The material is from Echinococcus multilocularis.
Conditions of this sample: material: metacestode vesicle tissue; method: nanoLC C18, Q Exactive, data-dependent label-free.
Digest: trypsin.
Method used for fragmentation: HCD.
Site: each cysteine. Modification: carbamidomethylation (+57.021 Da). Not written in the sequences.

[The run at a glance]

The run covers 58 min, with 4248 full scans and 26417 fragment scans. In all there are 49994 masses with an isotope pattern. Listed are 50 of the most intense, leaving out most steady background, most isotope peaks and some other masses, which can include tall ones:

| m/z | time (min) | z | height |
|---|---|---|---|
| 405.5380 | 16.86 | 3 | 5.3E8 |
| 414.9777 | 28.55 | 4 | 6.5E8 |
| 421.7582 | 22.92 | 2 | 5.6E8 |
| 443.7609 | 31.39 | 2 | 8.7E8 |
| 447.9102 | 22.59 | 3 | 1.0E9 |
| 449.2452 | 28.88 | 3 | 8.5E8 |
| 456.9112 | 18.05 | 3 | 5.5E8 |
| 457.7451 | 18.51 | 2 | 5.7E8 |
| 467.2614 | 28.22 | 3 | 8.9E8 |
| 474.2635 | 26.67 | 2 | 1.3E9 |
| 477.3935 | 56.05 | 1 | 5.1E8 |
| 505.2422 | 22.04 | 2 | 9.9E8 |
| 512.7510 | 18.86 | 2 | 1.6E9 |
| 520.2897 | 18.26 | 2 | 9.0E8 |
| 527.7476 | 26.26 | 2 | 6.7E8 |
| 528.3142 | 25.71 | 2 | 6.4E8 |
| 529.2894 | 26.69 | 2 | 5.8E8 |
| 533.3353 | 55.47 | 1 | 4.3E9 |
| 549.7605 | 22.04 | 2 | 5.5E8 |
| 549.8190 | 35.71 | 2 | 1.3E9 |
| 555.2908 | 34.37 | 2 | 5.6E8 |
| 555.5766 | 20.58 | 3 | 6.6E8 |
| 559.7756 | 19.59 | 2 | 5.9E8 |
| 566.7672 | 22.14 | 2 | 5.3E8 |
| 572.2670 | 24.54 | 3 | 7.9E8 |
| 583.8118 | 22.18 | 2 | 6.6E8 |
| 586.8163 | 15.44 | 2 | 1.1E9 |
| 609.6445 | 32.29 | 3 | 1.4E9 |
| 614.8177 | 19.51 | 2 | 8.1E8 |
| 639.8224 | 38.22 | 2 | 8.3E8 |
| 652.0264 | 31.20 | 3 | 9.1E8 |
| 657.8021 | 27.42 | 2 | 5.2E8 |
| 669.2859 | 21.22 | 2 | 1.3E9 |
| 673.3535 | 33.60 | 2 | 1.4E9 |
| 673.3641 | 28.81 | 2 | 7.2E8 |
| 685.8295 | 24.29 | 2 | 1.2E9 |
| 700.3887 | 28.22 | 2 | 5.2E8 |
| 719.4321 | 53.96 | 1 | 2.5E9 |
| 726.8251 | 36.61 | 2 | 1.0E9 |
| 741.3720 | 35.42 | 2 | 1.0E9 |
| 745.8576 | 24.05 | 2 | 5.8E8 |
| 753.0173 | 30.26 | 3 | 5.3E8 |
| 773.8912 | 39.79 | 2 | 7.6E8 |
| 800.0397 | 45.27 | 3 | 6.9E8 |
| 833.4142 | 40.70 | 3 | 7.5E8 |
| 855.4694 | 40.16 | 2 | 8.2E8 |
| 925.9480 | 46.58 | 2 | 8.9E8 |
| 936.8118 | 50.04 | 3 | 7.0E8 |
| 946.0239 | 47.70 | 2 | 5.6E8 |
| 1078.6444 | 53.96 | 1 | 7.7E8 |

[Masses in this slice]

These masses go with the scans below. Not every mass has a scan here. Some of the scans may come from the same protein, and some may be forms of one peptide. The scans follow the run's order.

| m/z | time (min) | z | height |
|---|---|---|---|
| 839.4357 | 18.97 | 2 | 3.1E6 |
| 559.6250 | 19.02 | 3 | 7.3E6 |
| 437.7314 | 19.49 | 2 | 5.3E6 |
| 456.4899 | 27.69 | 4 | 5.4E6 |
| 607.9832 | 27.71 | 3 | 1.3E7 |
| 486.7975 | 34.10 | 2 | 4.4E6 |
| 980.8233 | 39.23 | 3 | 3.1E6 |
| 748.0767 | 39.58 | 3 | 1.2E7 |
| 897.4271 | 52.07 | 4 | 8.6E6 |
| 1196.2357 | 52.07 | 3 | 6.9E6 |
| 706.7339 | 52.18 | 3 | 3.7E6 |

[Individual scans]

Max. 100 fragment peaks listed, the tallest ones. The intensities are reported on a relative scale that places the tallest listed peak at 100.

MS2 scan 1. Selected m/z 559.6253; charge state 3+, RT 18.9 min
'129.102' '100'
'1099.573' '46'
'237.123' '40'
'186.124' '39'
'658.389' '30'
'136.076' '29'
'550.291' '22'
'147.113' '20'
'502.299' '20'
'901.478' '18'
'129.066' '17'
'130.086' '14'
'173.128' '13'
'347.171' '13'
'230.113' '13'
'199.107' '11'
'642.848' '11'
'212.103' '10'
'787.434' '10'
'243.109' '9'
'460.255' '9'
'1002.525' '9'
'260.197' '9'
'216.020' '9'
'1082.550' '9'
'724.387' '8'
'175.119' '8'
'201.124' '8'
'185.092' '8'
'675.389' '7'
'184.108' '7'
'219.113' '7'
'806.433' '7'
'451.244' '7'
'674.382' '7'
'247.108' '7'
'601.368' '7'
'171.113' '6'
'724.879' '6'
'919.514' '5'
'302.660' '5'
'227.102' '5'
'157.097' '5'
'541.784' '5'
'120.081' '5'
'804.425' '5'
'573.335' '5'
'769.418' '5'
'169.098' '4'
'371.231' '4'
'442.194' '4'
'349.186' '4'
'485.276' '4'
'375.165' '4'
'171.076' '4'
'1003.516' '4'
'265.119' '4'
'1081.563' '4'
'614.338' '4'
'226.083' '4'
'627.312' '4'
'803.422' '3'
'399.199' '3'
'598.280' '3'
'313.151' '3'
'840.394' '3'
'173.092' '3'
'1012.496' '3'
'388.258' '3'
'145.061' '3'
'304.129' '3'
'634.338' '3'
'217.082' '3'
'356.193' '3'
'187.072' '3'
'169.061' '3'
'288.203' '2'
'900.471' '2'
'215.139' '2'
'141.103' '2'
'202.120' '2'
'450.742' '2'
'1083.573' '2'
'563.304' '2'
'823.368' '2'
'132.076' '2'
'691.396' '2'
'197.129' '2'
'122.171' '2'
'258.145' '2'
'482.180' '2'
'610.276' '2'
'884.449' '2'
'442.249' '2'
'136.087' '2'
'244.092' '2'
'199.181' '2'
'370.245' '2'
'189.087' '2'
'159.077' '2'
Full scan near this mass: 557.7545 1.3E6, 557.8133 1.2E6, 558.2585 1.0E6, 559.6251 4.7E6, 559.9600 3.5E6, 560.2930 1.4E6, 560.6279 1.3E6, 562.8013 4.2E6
Annotation:
| m/z | ion |
|---|---|
| 147.11 | y1 +K |
| 260.20 | y2 +L |
| 388.26 | y3 +Q |
| 502.30 | y4 +N |
| 601.37 | y5 +V |
| 658.39 | y6 +G |
| 787.43 | y7 +E |
| 901.48 | y8 +N |
| 451.24 | y8++ |
| 1002.53 | y9 +T |
| 1099.57 | y10 +P |
| 550.29 | y10++ |
| 614.34 | y11++ +K |
| 642.85 | y12++ +G |
| 724.39 | y13++ +Y |
| 129.07 | b2 +GA |
| 230.11 | b3 +T |
| 129.10 | y1-H2O |
| 130.09 | y1-NH3 |
| 370.25 | y3-H2O |
| 371.23 | y3-NH3 |
| 485.28 | y4-NH3 |
| 769.42 | y7-H2O |
| 884.45 | y8-NH3 |
| 1081.56 | y10-H2O |
| 1082.55 | y10-NH3 |
| 541.78 | y10-NH3++ |
| 634.34 | y12-NH3++ |
| 212.10 | b3-H2O |
| 375.17 | b4-H2O |
| 202.12 | a3 |
| 157.10 | internal GV |
| 159.08 | internal EG-CO |
| 169.06 | internal EG-H2O |
| 171.11 | internal PT-CO |
| 173.09 | internal AT |
| 186.12 | internal GK |
| 187.07 | internal EG |
| 199.11 | internal PT |
| 226.08 | internal NE-H2O |
| 237.12 | internal TY-CO |
| 243.11 | internal NQ |
| 244.09 | internal NE |
| 247.11 | internal TY-H2O |
| 265.12 | internal TY |
| 313.15 | internal PTN |
| 349.19 | internal YGK |
| 356.19 | internal NQL |
| 399.20 | internal GVNQ |
| 442.19 | internal PTNE |
| 598.28 | internal PTNEGV |
| 136.08 | immonium Y |
Top hit: GATYGKPTNEGVNQLK
Certainty: almost certain
Alternative assignments: none in contention
From: Ribosomal protein L15 (EmuJ_000252800, A0A087W238)

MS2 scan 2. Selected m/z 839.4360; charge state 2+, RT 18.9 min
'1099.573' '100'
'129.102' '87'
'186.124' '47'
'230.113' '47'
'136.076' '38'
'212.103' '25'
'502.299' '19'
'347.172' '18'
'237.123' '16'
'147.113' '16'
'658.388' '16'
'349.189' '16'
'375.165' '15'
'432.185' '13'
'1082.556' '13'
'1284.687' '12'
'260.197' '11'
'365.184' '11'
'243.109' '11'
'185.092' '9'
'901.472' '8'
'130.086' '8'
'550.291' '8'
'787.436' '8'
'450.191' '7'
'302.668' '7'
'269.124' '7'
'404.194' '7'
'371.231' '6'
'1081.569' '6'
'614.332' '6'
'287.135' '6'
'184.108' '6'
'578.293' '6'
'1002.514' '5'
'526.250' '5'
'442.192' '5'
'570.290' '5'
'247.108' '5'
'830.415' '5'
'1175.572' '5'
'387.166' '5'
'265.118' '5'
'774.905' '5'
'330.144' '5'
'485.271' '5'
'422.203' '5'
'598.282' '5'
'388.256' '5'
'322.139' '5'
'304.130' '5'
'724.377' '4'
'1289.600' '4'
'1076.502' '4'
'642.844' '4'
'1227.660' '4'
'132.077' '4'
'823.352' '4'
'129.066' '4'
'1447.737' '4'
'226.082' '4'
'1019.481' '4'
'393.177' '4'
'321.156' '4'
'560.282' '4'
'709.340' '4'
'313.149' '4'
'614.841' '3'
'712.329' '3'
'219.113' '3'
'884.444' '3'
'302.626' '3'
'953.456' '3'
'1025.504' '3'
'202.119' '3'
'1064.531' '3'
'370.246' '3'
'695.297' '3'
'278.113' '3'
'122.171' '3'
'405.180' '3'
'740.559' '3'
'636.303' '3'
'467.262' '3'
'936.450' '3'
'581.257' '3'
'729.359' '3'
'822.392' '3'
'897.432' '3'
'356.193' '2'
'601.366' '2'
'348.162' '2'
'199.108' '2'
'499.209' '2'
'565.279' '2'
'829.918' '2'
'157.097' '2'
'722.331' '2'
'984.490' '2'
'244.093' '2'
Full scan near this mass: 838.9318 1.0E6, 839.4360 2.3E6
Annotation:
| m/z | ion |
|---|---|
| 147.11 | y1 +K |
| 260.20 | y2 +L |
| 388.26 | y3 +Q |
| 502.30 | y4 +N |
| 601.37 | y5 +V |
| 658.39 | y6 +G |
| 787.44 | y7 +E |
| 901.47 | y8 +N |
| 1002.51 | y9 +T |
| 1099.57 | y10 +P |
| 550.29 | y10++ |
| 1227.66 | y11 +K |
| 614.33 | y11++ |
| 1284.69 | y12 +G |
| 642.84 | y12++ |
| 1447.74 | y13 +Y |
| 724.38 | y13++ |
| 774.91 | y14++ +T |
| 129.07 | b2 +GA |
| 230.11 | b3 +T |
| 393.18 | b4 +Y |
| 578.29 | b6 +GK |
| 1019.48 | b10 |
| 1076.50 | b11 +G |
| 1175.57 | b12 +V |
| 1289.60 | b13 +N |
| 709.34 | b14++ +Q |
| 129.10 | y1-H2O |
| 130.09 | y1-NH3 |
| 370.25 | y3-H2O |
| 371.23 | y3-NH3 |
| 485.27 | y4-NH3 |
| 884.44 | y8-NH3 |
| 1081.57 | y10-H2O |
| 1082.56 | y10-NH3 |
| 212.10 | b3-H2O |
| 375.17 | b4-H2O |
| 432.19 | b5-H2O |
| 560.28 | b6-H2O |
| 636.30 | b13-H2O++ |
| 202.12 | a3 |
| 365.18 | a4 |
| 829.92 | p-H2O++ |
| 830.42 | p-NH3++ |
| 157.10 | internal GV |
| 186.12 | internal GK |
| 199.11 | internal PT |
| 226.08 | internal NE-H2O |
| 237.12 | internal TY-CO |
| 243.11 | internal NQ |
| 244.09 | internal NE |
| 247.11 | internal TY-H2O |
| 265.12 | internal TY |
| 304.13 | internal TYG-H2O |
| 313.15 | internal PTN |
| 322.14 | internal TYG |
| 349.19 | internal YGK |
| 356.19 | internal NQL |
| 442.19 | internal PTNE |
| 598.28 | internal PTNEGV |
| 136.08 | immonium Y |
Top hit: GATYGKPTNEGVNQLK at M+1
Certainty: almost certain
Alternative assignments: none in contention
From: Ribosomal protein L15 (EmuJ_000252800, A0A087W238)

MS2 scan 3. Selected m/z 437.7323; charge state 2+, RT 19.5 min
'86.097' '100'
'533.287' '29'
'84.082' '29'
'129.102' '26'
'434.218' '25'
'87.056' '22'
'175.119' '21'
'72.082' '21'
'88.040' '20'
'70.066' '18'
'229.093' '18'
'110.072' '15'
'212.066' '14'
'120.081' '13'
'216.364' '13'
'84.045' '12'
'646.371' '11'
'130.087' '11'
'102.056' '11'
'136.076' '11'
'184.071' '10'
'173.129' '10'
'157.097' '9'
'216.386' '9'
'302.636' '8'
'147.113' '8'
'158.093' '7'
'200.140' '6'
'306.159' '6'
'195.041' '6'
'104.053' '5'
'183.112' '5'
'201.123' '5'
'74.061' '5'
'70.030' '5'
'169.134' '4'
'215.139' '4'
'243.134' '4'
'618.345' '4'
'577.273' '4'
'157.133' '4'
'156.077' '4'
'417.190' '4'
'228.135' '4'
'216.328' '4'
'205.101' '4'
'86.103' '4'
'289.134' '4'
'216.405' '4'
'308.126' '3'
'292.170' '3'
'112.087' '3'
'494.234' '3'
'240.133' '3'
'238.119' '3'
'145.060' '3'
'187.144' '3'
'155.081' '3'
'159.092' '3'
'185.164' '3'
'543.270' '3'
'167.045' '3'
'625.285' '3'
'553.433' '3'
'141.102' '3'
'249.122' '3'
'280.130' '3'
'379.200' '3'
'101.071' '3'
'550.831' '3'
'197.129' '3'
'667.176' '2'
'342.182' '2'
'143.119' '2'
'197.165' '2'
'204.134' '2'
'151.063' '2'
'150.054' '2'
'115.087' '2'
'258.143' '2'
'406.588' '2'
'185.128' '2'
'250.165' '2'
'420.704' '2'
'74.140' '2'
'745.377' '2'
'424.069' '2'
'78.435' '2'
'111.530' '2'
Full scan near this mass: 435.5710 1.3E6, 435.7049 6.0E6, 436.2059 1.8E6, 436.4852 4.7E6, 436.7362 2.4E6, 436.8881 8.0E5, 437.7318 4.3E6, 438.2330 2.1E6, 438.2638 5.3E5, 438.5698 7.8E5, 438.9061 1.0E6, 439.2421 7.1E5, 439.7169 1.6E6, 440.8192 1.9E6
Annotation:
| m/z | ion |
|---|---|
| 175.12 | y1 +R |
| 306.16 | y2 +M |
| 434.22 | y3 +Q |
| 533.29 | y4 +V |
| 646.37 | y5 +L |
| 229.09 | b2 +NN |
| 158.09 | y1-NH3 |
| 289.13 | y2-NH3 |
| 417.19 | y3-NH3 |
| 212.07 | b2-NH3 |
| 87.06 | a1 |
| 200.14 | internal NL-CO |
| 228.14 | internal NL |
| 72.08 | immonium V |
| 84.05 | immonium Q-NH3 |
| 86.10 | immonium L/I |
| 101.07 | immonium Q |
| 104.05 | immonium M |
| 112.09 | immonium R-NH3 |
Top hit: NNLVQMR
Certainty: almost certain
Alternative assignments: none in contention
From: Ribosomal protein L15 (EmuJ_000252800, A0A087W238)

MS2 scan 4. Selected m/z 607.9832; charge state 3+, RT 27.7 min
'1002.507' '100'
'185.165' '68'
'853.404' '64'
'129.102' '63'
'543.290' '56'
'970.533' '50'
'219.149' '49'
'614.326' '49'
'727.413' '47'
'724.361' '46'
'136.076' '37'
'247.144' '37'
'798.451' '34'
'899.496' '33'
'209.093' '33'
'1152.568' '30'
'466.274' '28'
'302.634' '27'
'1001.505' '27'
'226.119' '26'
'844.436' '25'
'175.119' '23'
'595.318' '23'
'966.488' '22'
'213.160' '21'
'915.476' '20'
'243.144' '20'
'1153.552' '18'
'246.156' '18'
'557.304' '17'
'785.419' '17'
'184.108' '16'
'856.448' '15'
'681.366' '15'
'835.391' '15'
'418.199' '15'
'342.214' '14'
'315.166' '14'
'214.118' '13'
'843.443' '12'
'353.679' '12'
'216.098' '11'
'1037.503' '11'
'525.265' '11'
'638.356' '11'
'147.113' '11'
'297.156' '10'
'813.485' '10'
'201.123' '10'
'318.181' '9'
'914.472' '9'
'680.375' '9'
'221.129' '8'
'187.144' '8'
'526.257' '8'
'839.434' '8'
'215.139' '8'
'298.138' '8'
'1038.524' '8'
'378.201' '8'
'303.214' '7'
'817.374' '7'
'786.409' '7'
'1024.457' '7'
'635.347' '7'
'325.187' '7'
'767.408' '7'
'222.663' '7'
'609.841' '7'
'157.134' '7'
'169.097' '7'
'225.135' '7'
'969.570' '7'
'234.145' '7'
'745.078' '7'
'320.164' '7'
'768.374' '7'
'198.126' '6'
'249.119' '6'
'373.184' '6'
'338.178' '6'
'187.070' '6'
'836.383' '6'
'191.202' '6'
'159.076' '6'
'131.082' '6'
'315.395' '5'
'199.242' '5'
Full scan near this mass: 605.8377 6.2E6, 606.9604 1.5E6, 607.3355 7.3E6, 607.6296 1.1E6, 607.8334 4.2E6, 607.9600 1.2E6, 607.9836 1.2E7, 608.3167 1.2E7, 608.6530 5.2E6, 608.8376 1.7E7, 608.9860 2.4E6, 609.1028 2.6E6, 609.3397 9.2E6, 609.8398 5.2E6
Annotation:
| m/z | ion |
|---|---|
| 147.11 | y1 +K |
| 303.21 | y2 +R |
| 466.27 | y3 +Y |
| 595.32 | y4 +E |
| 724.36 | y5 +E |
| 853.40 | y6 +E |
| 966.49 | y7 +L |
| 1152.57 | y9 +DA |
| 243.14 | b2 +NK |
| 342.21 | b3 +V |
| 557.30 | b5 +NT |
| 785.42 | b7 +LD |
| 856.45 | b8 +A |
| 129.10 | y1-H2O |
| 353.68 | y5-H2O++ |
| 835.39 | y6-H2O |
| 836.38 | y6-NH3 |
| 418.20 | y6-H2O++ |
| 225.14 | b2-H2O |
| 226.12 | b2-NH3 |
| 325.19 | b3-NH3 |
| 767.41 | b7-H2O |
| 839.43 | b8-NH3 |
| 297.16 | internal VNT-H2O |
| 315.17 | internal VNT |
| 136.08 | immonium Y |
Top hit: NKVNTLDALEEEYRK
Certainty: almost certain
Alternative assignments: none in contention
From: Solute carrier family 43 (EmuJ_000763900, A0A068YCZ1)
Probable second peptide in the scan: VFATALAPAEAR [z=2] - y1 175.12, y2 246.16, b2 247.14, b3 318.18, y5 543.29, y6 614.33, y7 727.41, y8 798.45, y9 899.50, y10 970.53

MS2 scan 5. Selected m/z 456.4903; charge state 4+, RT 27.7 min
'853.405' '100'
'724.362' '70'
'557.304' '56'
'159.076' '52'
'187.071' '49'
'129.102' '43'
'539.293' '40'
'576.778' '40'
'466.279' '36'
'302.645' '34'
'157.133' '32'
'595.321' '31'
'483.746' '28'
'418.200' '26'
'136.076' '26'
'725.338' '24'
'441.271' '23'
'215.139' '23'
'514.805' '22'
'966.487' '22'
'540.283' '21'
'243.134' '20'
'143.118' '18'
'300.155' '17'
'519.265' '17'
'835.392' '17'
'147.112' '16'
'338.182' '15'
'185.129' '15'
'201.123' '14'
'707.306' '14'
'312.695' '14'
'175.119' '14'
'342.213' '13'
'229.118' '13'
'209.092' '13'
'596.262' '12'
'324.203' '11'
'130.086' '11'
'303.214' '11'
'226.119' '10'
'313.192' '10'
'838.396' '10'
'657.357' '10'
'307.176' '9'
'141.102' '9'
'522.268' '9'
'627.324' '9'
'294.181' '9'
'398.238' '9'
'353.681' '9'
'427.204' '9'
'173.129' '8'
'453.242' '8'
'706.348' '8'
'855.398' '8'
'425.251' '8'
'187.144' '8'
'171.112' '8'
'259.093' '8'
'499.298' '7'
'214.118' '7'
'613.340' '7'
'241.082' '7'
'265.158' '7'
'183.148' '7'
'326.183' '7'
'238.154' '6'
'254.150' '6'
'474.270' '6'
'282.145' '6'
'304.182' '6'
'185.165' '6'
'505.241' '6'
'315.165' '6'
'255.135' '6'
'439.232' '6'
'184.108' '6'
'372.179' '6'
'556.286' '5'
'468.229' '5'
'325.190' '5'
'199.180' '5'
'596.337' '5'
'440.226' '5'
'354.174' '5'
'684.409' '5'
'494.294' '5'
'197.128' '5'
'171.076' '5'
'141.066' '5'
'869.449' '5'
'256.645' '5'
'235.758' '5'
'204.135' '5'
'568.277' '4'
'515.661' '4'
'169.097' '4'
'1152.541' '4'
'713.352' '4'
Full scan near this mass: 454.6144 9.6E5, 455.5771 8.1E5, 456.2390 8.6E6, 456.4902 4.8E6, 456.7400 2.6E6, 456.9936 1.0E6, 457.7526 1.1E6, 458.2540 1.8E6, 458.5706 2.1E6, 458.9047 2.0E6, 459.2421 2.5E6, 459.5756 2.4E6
Annotation:
| m/z | ion |
|---|---|
| 147.11 | y1 +K |
| 303.21 | y2 +R |
| 466.28 | y3 +Y |
| 595.32 | y4 +E |
| 724.36 | y5 +E |
| 853.41 | y6 +E |
| 427.20 | y6++ |
| 966.49 | y7 +L |
| 483.75 | y7++ |
| 519.27 | y8++ +A |
| 1152.54 | y9 +D |
| 576.78 | y9++ |
| 342.21 | b3 +NKV |
| 557.30 | b5 +NT |
| 129.10 | y1-H2O |
| 130.09 | y1-NH3 |
| 706.35 | y5-H2O |
| 353.68 | y5-H2O++ |
| 354.17 | y5-NH3++ |
| 835.39 | y6-H2O |
| 418.20 | y6-H2O++ |
| 226.12 | b2-NH3 |
| 324.20 | b3-H2O |
| 325.19 | b3-NH3 |
| 439.23 | b4-NH3 |
| 539.29 | b5-H2O |
| 540.28 | b5-NH3 |
| 157.13 | internal AL-CO |
| 159.08 | internal DA-CO |
| 185.13 | internal AL |
| 187.07 | internal DA |
| 187.14 | internal TL-CO |
| 197.13 | internal TL-H2O |
| 201.12 | internal LD-CO |
| 214.12 | internal VN |
| 215.14 | internal TL |
| 229.12 | internal LD |
| 241.08 | internal EE-H2O |
| 243.13 | internal LE |
| 259.09 | internal EE |
| 300.16 | internal LDA |
| 315.17 | internal VNT |
| 136.08 | immonium Y |
Top hit: NKVNTLDALEEEYRK at M+1
Certainty: almost certain
Alternative assignments: none in contention
From: Solute carrier family 43 (EmuJ_000763900, A0A068YCZ1)

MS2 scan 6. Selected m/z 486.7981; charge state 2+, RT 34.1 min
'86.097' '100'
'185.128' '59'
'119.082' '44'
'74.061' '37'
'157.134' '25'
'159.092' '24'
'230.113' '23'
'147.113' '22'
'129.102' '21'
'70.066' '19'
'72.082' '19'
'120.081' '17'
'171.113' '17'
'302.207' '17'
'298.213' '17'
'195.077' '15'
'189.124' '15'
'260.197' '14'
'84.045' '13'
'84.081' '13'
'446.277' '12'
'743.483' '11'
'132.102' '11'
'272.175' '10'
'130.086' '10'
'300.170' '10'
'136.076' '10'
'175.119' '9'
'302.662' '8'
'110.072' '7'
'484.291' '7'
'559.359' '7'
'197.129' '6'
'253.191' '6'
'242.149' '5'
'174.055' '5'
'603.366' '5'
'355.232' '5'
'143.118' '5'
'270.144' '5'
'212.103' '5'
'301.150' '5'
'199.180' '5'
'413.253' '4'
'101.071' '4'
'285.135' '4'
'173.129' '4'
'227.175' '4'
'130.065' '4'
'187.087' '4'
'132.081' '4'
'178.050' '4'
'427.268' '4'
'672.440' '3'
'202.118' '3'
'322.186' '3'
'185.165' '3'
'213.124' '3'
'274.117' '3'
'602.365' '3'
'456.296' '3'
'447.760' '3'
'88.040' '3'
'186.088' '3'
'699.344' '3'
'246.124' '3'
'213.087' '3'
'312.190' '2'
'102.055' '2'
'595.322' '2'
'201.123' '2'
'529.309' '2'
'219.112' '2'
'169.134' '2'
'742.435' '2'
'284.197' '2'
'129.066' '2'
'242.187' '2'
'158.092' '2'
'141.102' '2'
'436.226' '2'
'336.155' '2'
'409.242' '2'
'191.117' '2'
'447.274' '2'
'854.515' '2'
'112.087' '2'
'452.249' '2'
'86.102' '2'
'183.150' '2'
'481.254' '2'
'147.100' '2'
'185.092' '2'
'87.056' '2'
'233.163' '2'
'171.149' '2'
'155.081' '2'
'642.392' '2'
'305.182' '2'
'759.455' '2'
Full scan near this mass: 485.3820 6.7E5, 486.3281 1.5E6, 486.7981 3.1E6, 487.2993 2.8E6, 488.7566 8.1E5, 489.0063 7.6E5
Annotation:
| m/z | ion |
|---|---|
| 147.11 | y1 +K |
| 260.20 | y2 +I |
| 446.28 | y3 +W |
| 559.36 | y4 +L |
| 672.44 | y5 +L |
| 743.48 | y6 +A |
| 230.11 | b2 +TQ |
| 301.15 | b3 +A |
| 129.10 | y1-H2O |
| 130.09 | y1-NH3 |
| 242.19 | y2-H2O |
| 854.52 | y7-NH3 |
| 212.10 | b2-H2O |
| 213.09 | b2-NH3 |
| 74.06 | a1 |
| 202.12 | a2 |
| 298.21 | internal ALL |
| 413.25 | internal LLW |
| 484.29 | internal ALLW |
| 84.05 | immonium Q-NH3 |
| 84.08 | immonium K-NH3 |
| 86.10 | immonium L/I |
| 101.07 | immonium Q |
| 159.09 | immonium W |
Top hit: TQALLWIK
Certainty: almost certain
Alternative assignments: none in contention
From: Solute carrier family 43 (EmuJ_000763900, A0A068YCZ1)

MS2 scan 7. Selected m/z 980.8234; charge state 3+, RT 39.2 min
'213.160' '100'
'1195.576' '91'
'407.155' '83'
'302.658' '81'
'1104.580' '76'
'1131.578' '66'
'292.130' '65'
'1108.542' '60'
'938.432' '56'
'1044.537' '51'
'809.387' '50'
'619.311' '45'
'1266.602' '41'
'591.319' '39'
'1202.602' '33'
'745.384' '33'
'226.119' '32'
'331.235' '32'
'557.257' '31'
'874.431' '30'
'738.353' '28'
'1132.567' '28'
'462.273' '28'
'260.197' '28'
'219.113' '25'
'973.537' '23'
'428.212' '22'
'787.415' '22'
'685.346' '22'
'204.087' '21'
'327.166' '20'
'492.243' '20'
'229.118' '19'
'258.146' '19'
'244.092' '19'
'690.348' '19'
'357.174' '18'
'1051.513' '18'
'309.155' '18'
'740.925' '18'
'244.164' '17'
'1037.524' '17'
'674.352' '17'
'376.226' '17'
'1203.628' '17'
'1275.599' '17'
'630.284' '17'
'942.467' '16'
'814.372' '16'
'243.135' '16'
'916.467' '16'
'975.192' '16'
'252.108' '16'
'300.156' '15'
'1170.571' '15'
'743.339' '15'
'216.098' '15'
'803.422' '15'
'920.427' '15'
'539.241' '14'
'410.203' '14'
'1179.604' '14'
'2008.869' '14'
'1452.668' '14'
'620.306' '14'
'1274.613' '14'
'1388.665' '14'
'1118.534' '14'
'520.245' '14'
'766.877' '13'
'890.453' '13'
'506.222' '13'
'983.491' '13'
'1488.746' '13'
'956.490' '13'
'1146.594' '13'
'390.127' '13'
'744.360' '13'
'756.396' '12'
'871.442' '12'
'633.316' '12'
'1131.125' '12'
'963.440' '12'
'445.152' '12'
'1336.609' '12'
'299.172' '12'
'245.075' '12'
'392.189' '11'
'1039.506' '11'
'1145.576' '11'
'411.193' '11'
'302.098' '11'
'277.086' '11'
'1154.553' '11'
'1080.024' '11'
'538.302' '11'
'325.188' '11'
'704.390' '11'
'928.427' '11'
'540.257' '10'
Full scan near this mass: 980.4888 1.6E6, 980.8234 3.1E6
Annotation: no ion series assigned
Top hit: none found

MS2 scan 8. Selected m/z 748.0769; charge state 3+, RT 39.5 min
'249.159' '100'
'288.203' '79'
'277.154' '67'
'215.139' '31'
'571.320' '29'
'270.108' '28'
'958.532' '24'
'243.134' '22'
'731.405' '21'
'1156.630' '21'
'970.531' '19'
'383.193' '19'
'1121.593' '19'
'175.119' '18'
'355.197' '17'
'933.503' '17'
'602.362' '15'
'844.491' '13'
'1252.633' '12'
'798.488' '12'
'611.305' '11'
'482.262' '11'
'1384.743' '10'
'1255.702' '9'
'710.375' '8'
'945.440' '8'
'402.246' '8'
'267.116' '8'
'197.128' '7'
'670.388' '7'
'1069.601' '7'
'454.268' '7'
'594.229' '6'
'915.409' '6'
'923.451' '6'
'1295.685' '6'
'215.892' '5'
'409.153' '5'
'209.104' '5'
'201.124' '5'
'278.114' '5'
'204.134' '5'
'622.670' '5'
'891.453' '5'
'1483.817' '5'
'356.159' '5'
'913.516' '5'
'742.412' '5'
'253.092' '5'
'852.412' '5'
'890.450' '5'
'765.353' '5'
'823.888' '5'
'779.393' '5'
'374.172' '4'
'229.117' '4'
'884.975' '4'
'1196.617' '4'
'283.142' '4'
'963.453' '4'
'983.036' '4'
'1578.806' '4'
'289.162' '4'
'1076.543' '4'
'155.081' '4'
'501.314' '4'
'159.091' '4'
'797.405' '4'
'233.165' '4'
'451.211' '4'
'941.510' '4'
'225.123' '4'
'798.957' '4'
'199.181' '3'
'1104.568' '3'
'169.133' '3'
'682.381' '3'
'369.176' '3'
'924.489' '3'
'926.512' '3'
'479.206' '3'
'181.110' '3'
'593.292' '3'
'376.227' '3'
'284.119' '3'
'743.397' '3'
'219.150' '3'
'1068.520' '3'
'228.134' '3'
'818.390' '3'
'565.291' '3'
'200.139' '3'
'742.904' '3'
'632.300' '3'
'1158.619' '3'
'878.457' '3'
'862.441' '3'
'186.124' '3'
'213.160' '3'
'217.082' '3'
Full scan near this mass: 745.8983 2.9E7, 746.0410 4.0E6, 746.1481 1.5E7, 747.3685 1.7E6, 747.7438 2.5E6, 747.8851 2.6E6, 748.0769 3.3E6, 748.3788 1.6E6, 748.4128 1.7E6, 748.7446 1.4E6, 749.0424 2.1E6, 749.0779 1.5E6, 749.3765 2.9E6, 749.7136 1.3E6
Annotation:
| m/z | ion |
|---|---|
| 175.12 | y1 +R |
| 288.20 | y2 +I |
| 571.32 | y5 +PAD |
| 670.39 | y6 +V |
| 798.49 | y7 +K |
| 913.52 | y8 +D |
| 970.53 | y9 +G |
| 1069.60 | y10 +V |
| 1156.63 | y11 +S |
| 1255.70 | y12 +V |
| 1384.74 | y13 +E |
| 1483.82 | y14 +V |
| 742.41 | y14++ |
| 798.96 | y15++ +I |
| 884.98 | y17++ +GD |
| 933.50 | y18++ +P |
| 622.67 | y18+++ |
| 983.04 | y19++ +V |
| 277.15 | b2 +YI |
| 376.23 | b3 +V |
| 924.49 | y18-H2O++ |
| 249.16 | a2 |
| 155.08 | internal PG |
| 169.13 | internal VP-CO |
| 197.13 | internal VP |
| 201.12 | internal DI-CO |
| 213.16 | internal IV |
| 229.12 | internal DI |
| 270.11 | internal PGD |
| 369.18 | internal VPGD |
| 383.19 | internal PGDI |
| 482.26 | internal PGDIV |
| 611.31 | internal PGDIVE |
Top hit: YIVPGDIVEVSVGDKVPADIR at M+1
Certainty: highly likely
Alternative assignments: none in contention

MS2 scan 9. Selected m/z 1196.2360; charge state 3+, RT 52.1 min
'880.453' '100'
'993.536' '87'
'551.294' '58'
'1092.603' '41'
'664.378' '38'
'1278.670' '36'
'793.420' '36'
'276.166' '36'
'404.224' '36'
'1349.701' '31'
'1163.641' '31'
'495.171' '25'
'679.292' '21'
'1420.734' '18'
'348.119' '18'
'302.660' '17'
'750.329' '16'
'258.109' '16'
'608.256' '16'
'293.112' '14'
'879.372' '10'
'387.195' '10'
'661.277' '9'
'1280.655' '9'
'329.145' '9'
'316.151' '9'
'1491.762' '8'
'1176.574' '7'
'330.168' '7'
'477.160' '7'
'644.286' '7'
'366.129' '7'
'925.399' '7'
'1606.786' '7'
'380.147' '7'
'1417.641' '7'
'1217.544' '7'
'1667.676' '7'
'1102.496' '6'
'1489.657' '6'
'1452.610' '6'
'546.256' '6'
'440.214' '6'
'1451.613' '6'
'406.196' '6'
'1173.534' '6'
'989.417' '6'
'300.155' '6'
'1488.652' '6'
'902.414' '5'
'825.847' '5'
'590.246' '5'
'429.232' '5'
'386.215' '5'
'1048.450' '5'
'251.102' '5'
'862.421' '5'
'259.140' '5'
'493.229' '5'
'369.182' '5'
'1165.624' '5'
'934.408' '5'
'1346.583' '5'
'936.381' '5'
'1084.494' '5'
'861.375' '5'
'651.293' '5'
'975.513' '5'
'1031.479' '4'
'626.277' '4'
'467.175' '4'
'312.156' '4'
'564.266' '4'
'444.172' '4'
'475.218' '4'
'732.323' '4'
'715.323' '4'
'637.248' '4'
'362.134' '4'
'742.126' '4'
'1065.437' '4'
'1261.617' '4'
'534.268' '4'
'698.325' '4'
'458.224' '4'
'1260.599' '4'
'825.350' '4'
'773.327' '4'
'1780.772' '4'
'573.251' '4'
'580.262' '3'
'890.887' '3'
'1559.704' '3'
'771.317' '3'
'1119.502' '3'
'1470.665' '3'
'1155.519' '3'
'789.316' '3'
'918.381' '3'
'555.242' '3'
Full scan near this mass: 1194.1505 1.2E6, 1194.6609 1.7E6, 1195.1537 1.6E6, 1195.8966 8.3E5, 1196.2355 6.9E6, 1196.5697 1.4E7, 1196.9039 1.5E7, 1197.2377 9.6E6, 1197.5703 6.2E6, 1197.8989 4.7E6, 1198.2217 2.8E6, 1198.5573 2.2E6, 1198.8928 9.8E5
Annotation:
| m/z | ion |
|---|---|
| 276.17 | y2 +TR |
| 404.22 | y3 +Q |
| 551.29 | y4 +F |
| 664.38 | y5 +L |
| 793.42 | y6 +E |
| 880.45 | y7 +S |
| 993.54 | y8 +L |
| 1092.60 | y9 +V |
| 1163.64 | y10 +A |
| 1278.67 | y11 +D |
| 1349.70 | y12 +A |
| 1420.73 | y13 +A |
| 1491.76 | y14 +A |
| 1606.79 | y15 +D |
| 366.13 | b3 +DSY |
| 495.17 | b4 +E |
| 608.26 | b5 +L |
| 679.29 | b6 +A |
| 750.33 | b7 +A |
| 879.37 | b8 +E |
| 936.38 | b9 +G |
| 1065.44 | b10 +E |
| 1451.61 | b13 +EKE |
| 1667.68 | b15 +SE |
| 1780.77 | b16 +L |
| 890.89 | b16++ |
| 934.41 | b17++ +S |
| 1048.45 | b19++ +LD |
| 1119.50 | b21++ +AA |
| 259.14 | y2-NH3 |
| 386.22 | y3-H2O |
| 387.20 | y3-NH3 |
| 534.27 | y4-NH3 |
| 975.51 | y8-H2O |
| 348.12 | b3-H2O |
| 477.16 | b4-H2O |
| 590.25 | b5-H2O |
| 661.28 | b6-H2O |
| 732.32 | b7-H2O |
| 918.38 | b9-H2O |
| 825.35 | b15-H2O++ |
| 925.40 | b17-H2O++ |
| 467.18 | a4 |
| 580.26 | a5 |
| 651.29 | a6 |
| 251.10 | internal SY |
| 258.11 | internal AEG |
| 293.11 | internal YE |
| 300.16 | internal LDA |
| 312.16 | internal SEL-H2O |
| 316.15 | internal SLD |
| 329.15 | internal AAEG |
| 330.17 | internal SEL |
| 362.13 | internal SYE-H2O |
| 380.15 | internal SYE |
| 406.20 | internal YEL |
| 429.23 | internal LSLD |
| 493.23 | internal SYEL |
| 825.85 | b15-H2O++ isotope |
| 1452.61 | b13 isotope |
Top hit: DSYELAAEGEEKESELSLDAAADAVLSELFQTR
Certainty: almost certain
Alternative assignments: none in contention
From: Solute carrier family 43 (EmuJ_000763900, A0A068YCZ1)

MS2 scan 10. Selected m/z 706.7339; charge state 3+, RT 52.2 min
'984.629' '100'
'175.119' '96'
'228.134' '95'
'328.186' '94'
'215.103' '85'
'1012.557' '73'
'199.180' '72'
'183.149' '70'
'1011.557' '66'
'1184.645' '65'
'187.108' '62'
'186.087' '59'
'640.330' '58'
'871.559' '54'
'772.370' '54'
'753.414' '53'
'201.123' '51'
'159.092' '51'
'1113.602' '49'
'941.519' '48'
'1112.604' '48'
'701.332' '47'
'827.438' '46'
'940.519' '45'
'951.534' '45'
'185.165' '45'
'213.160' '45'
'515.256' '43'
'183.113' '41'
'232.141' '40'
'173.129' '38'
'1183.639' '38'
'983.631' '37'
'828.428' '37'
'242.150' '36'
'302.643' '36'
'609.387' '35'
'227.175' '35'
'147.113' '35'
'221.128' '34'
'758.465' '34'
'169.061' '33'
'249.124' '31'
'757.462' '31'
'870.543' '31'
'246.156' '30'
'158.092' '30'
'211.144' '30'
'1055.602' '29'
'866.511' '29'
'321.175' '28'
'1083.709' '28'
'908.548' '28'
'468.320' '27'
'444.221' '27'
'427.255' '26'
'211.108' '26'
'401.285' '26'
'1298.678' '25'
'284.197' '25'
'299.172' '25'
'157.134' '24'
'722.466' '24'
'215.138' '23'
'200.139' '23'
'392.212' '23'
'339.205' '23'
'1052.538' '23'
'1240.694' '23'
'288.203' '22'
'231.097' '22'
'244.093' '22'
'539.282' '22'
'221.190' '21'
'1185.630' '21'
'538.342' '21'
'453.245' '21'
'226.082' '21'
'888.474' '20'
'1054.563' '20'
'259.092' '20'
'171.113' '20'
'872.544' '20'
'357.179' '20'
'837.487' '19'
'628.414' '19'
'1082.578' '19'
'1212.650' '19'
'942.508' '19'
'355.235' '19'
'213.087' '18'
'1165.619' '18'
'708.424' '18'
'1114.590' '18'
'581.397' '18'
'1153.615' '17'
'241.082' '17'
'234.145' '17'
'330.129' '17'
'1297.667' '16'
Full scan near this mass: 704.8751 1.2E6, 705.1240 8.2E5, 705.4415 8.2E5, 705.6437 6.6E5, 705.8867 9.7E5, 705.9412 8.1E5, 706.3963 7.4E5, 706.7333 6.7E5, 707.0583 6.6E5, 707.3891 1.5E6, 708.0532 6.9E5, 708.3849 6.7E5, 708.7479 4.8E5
Annotation:
| m/z | ion |
|---|---|
| 147.11 | y1 +K |
| 234.15 | y2 +S |
| 321.18 | y3 +S |
| 392.21 | y4 +A |
| 539.28 | y5 +F |
| 640.33 | y6 +T |
| 753.41 | y7 +L |
| 227.18 | b2 +LL |
| 284.20 | b3 +G |
| 468.32 | b5 +LA |
| 581.40 | b6 +L |
| 199.18 | a2 |
Top hit: LLGLALLENANELLTFASSK at M+1
Certainty: highly likely
Alternative assignments: none in contention
From: Ribosomal protein S27 mitochondrial (EmuJ_001180900, A0A068Y162)

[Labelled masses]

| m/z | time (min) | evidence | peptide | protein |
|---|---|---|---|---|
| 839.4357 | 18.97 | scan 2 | GATYGKPTNEGVNQLK at M+1 | Ribosomal protein L15 (A0A087W238) |
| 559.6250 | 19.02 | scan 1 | GATYGKPTNEGVNQLK | Ribosomal protein L15 (A0A087W238) |
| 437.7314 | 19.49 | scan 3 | NNLVQMR | Ribosomal protein L15 (A0A087W238) |
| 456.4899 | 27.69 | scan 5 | NKVNTLDALEEEYRK at M+1 | Solute carrier family 43 (A0A068YCZ1) |
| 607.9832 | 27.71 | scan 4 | NKVNTLDALEEEYRK | Solute carrier family 43 (A0A068YCZ1) |
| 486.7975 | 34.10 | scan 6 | TQALLWIK | Solute carrier family 43 (A0A068YCZ1) |
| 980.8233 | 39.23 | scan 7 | not assigned | - |
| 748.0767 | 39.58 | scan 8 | YIVPGDIVEVSVGDKVPADIR at M+1 | - |
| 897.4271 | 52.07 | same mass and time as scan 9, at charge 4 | DSYELAAEGEEKESELSLDAAADAVLSELFQTR | Solute carrier family 43 (A0A068YCZ1) |
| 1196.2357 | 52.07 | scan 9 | DSYELAAEGEEKESELSLDAAADAVLSELFQTR | Solute carrier family 43 (A0A068YCZ1) |
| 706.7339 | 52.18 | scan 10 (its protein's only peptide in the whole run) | LLGLALLENANELLTFASSK at M+1 | Ribosomal protein S27 mitochondrial (A0A068Y162) (rests on one peptide) |

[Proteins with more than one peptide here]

- Scans 1, 2 and 3: 2 peptides of Ribosomal protein L15 (EmuJ_000252800, A0A087W238). These scans cover residues 78-93 and 195-201 of its 204 residues.
- Scans 4, 5, 6 and 9: 3 peptides of Solute carrier family 43 (EmuJ_000763900, A0A068YCZ1). These scans cover residues 223-237, 248-280 and 373-380 of its 500 residues.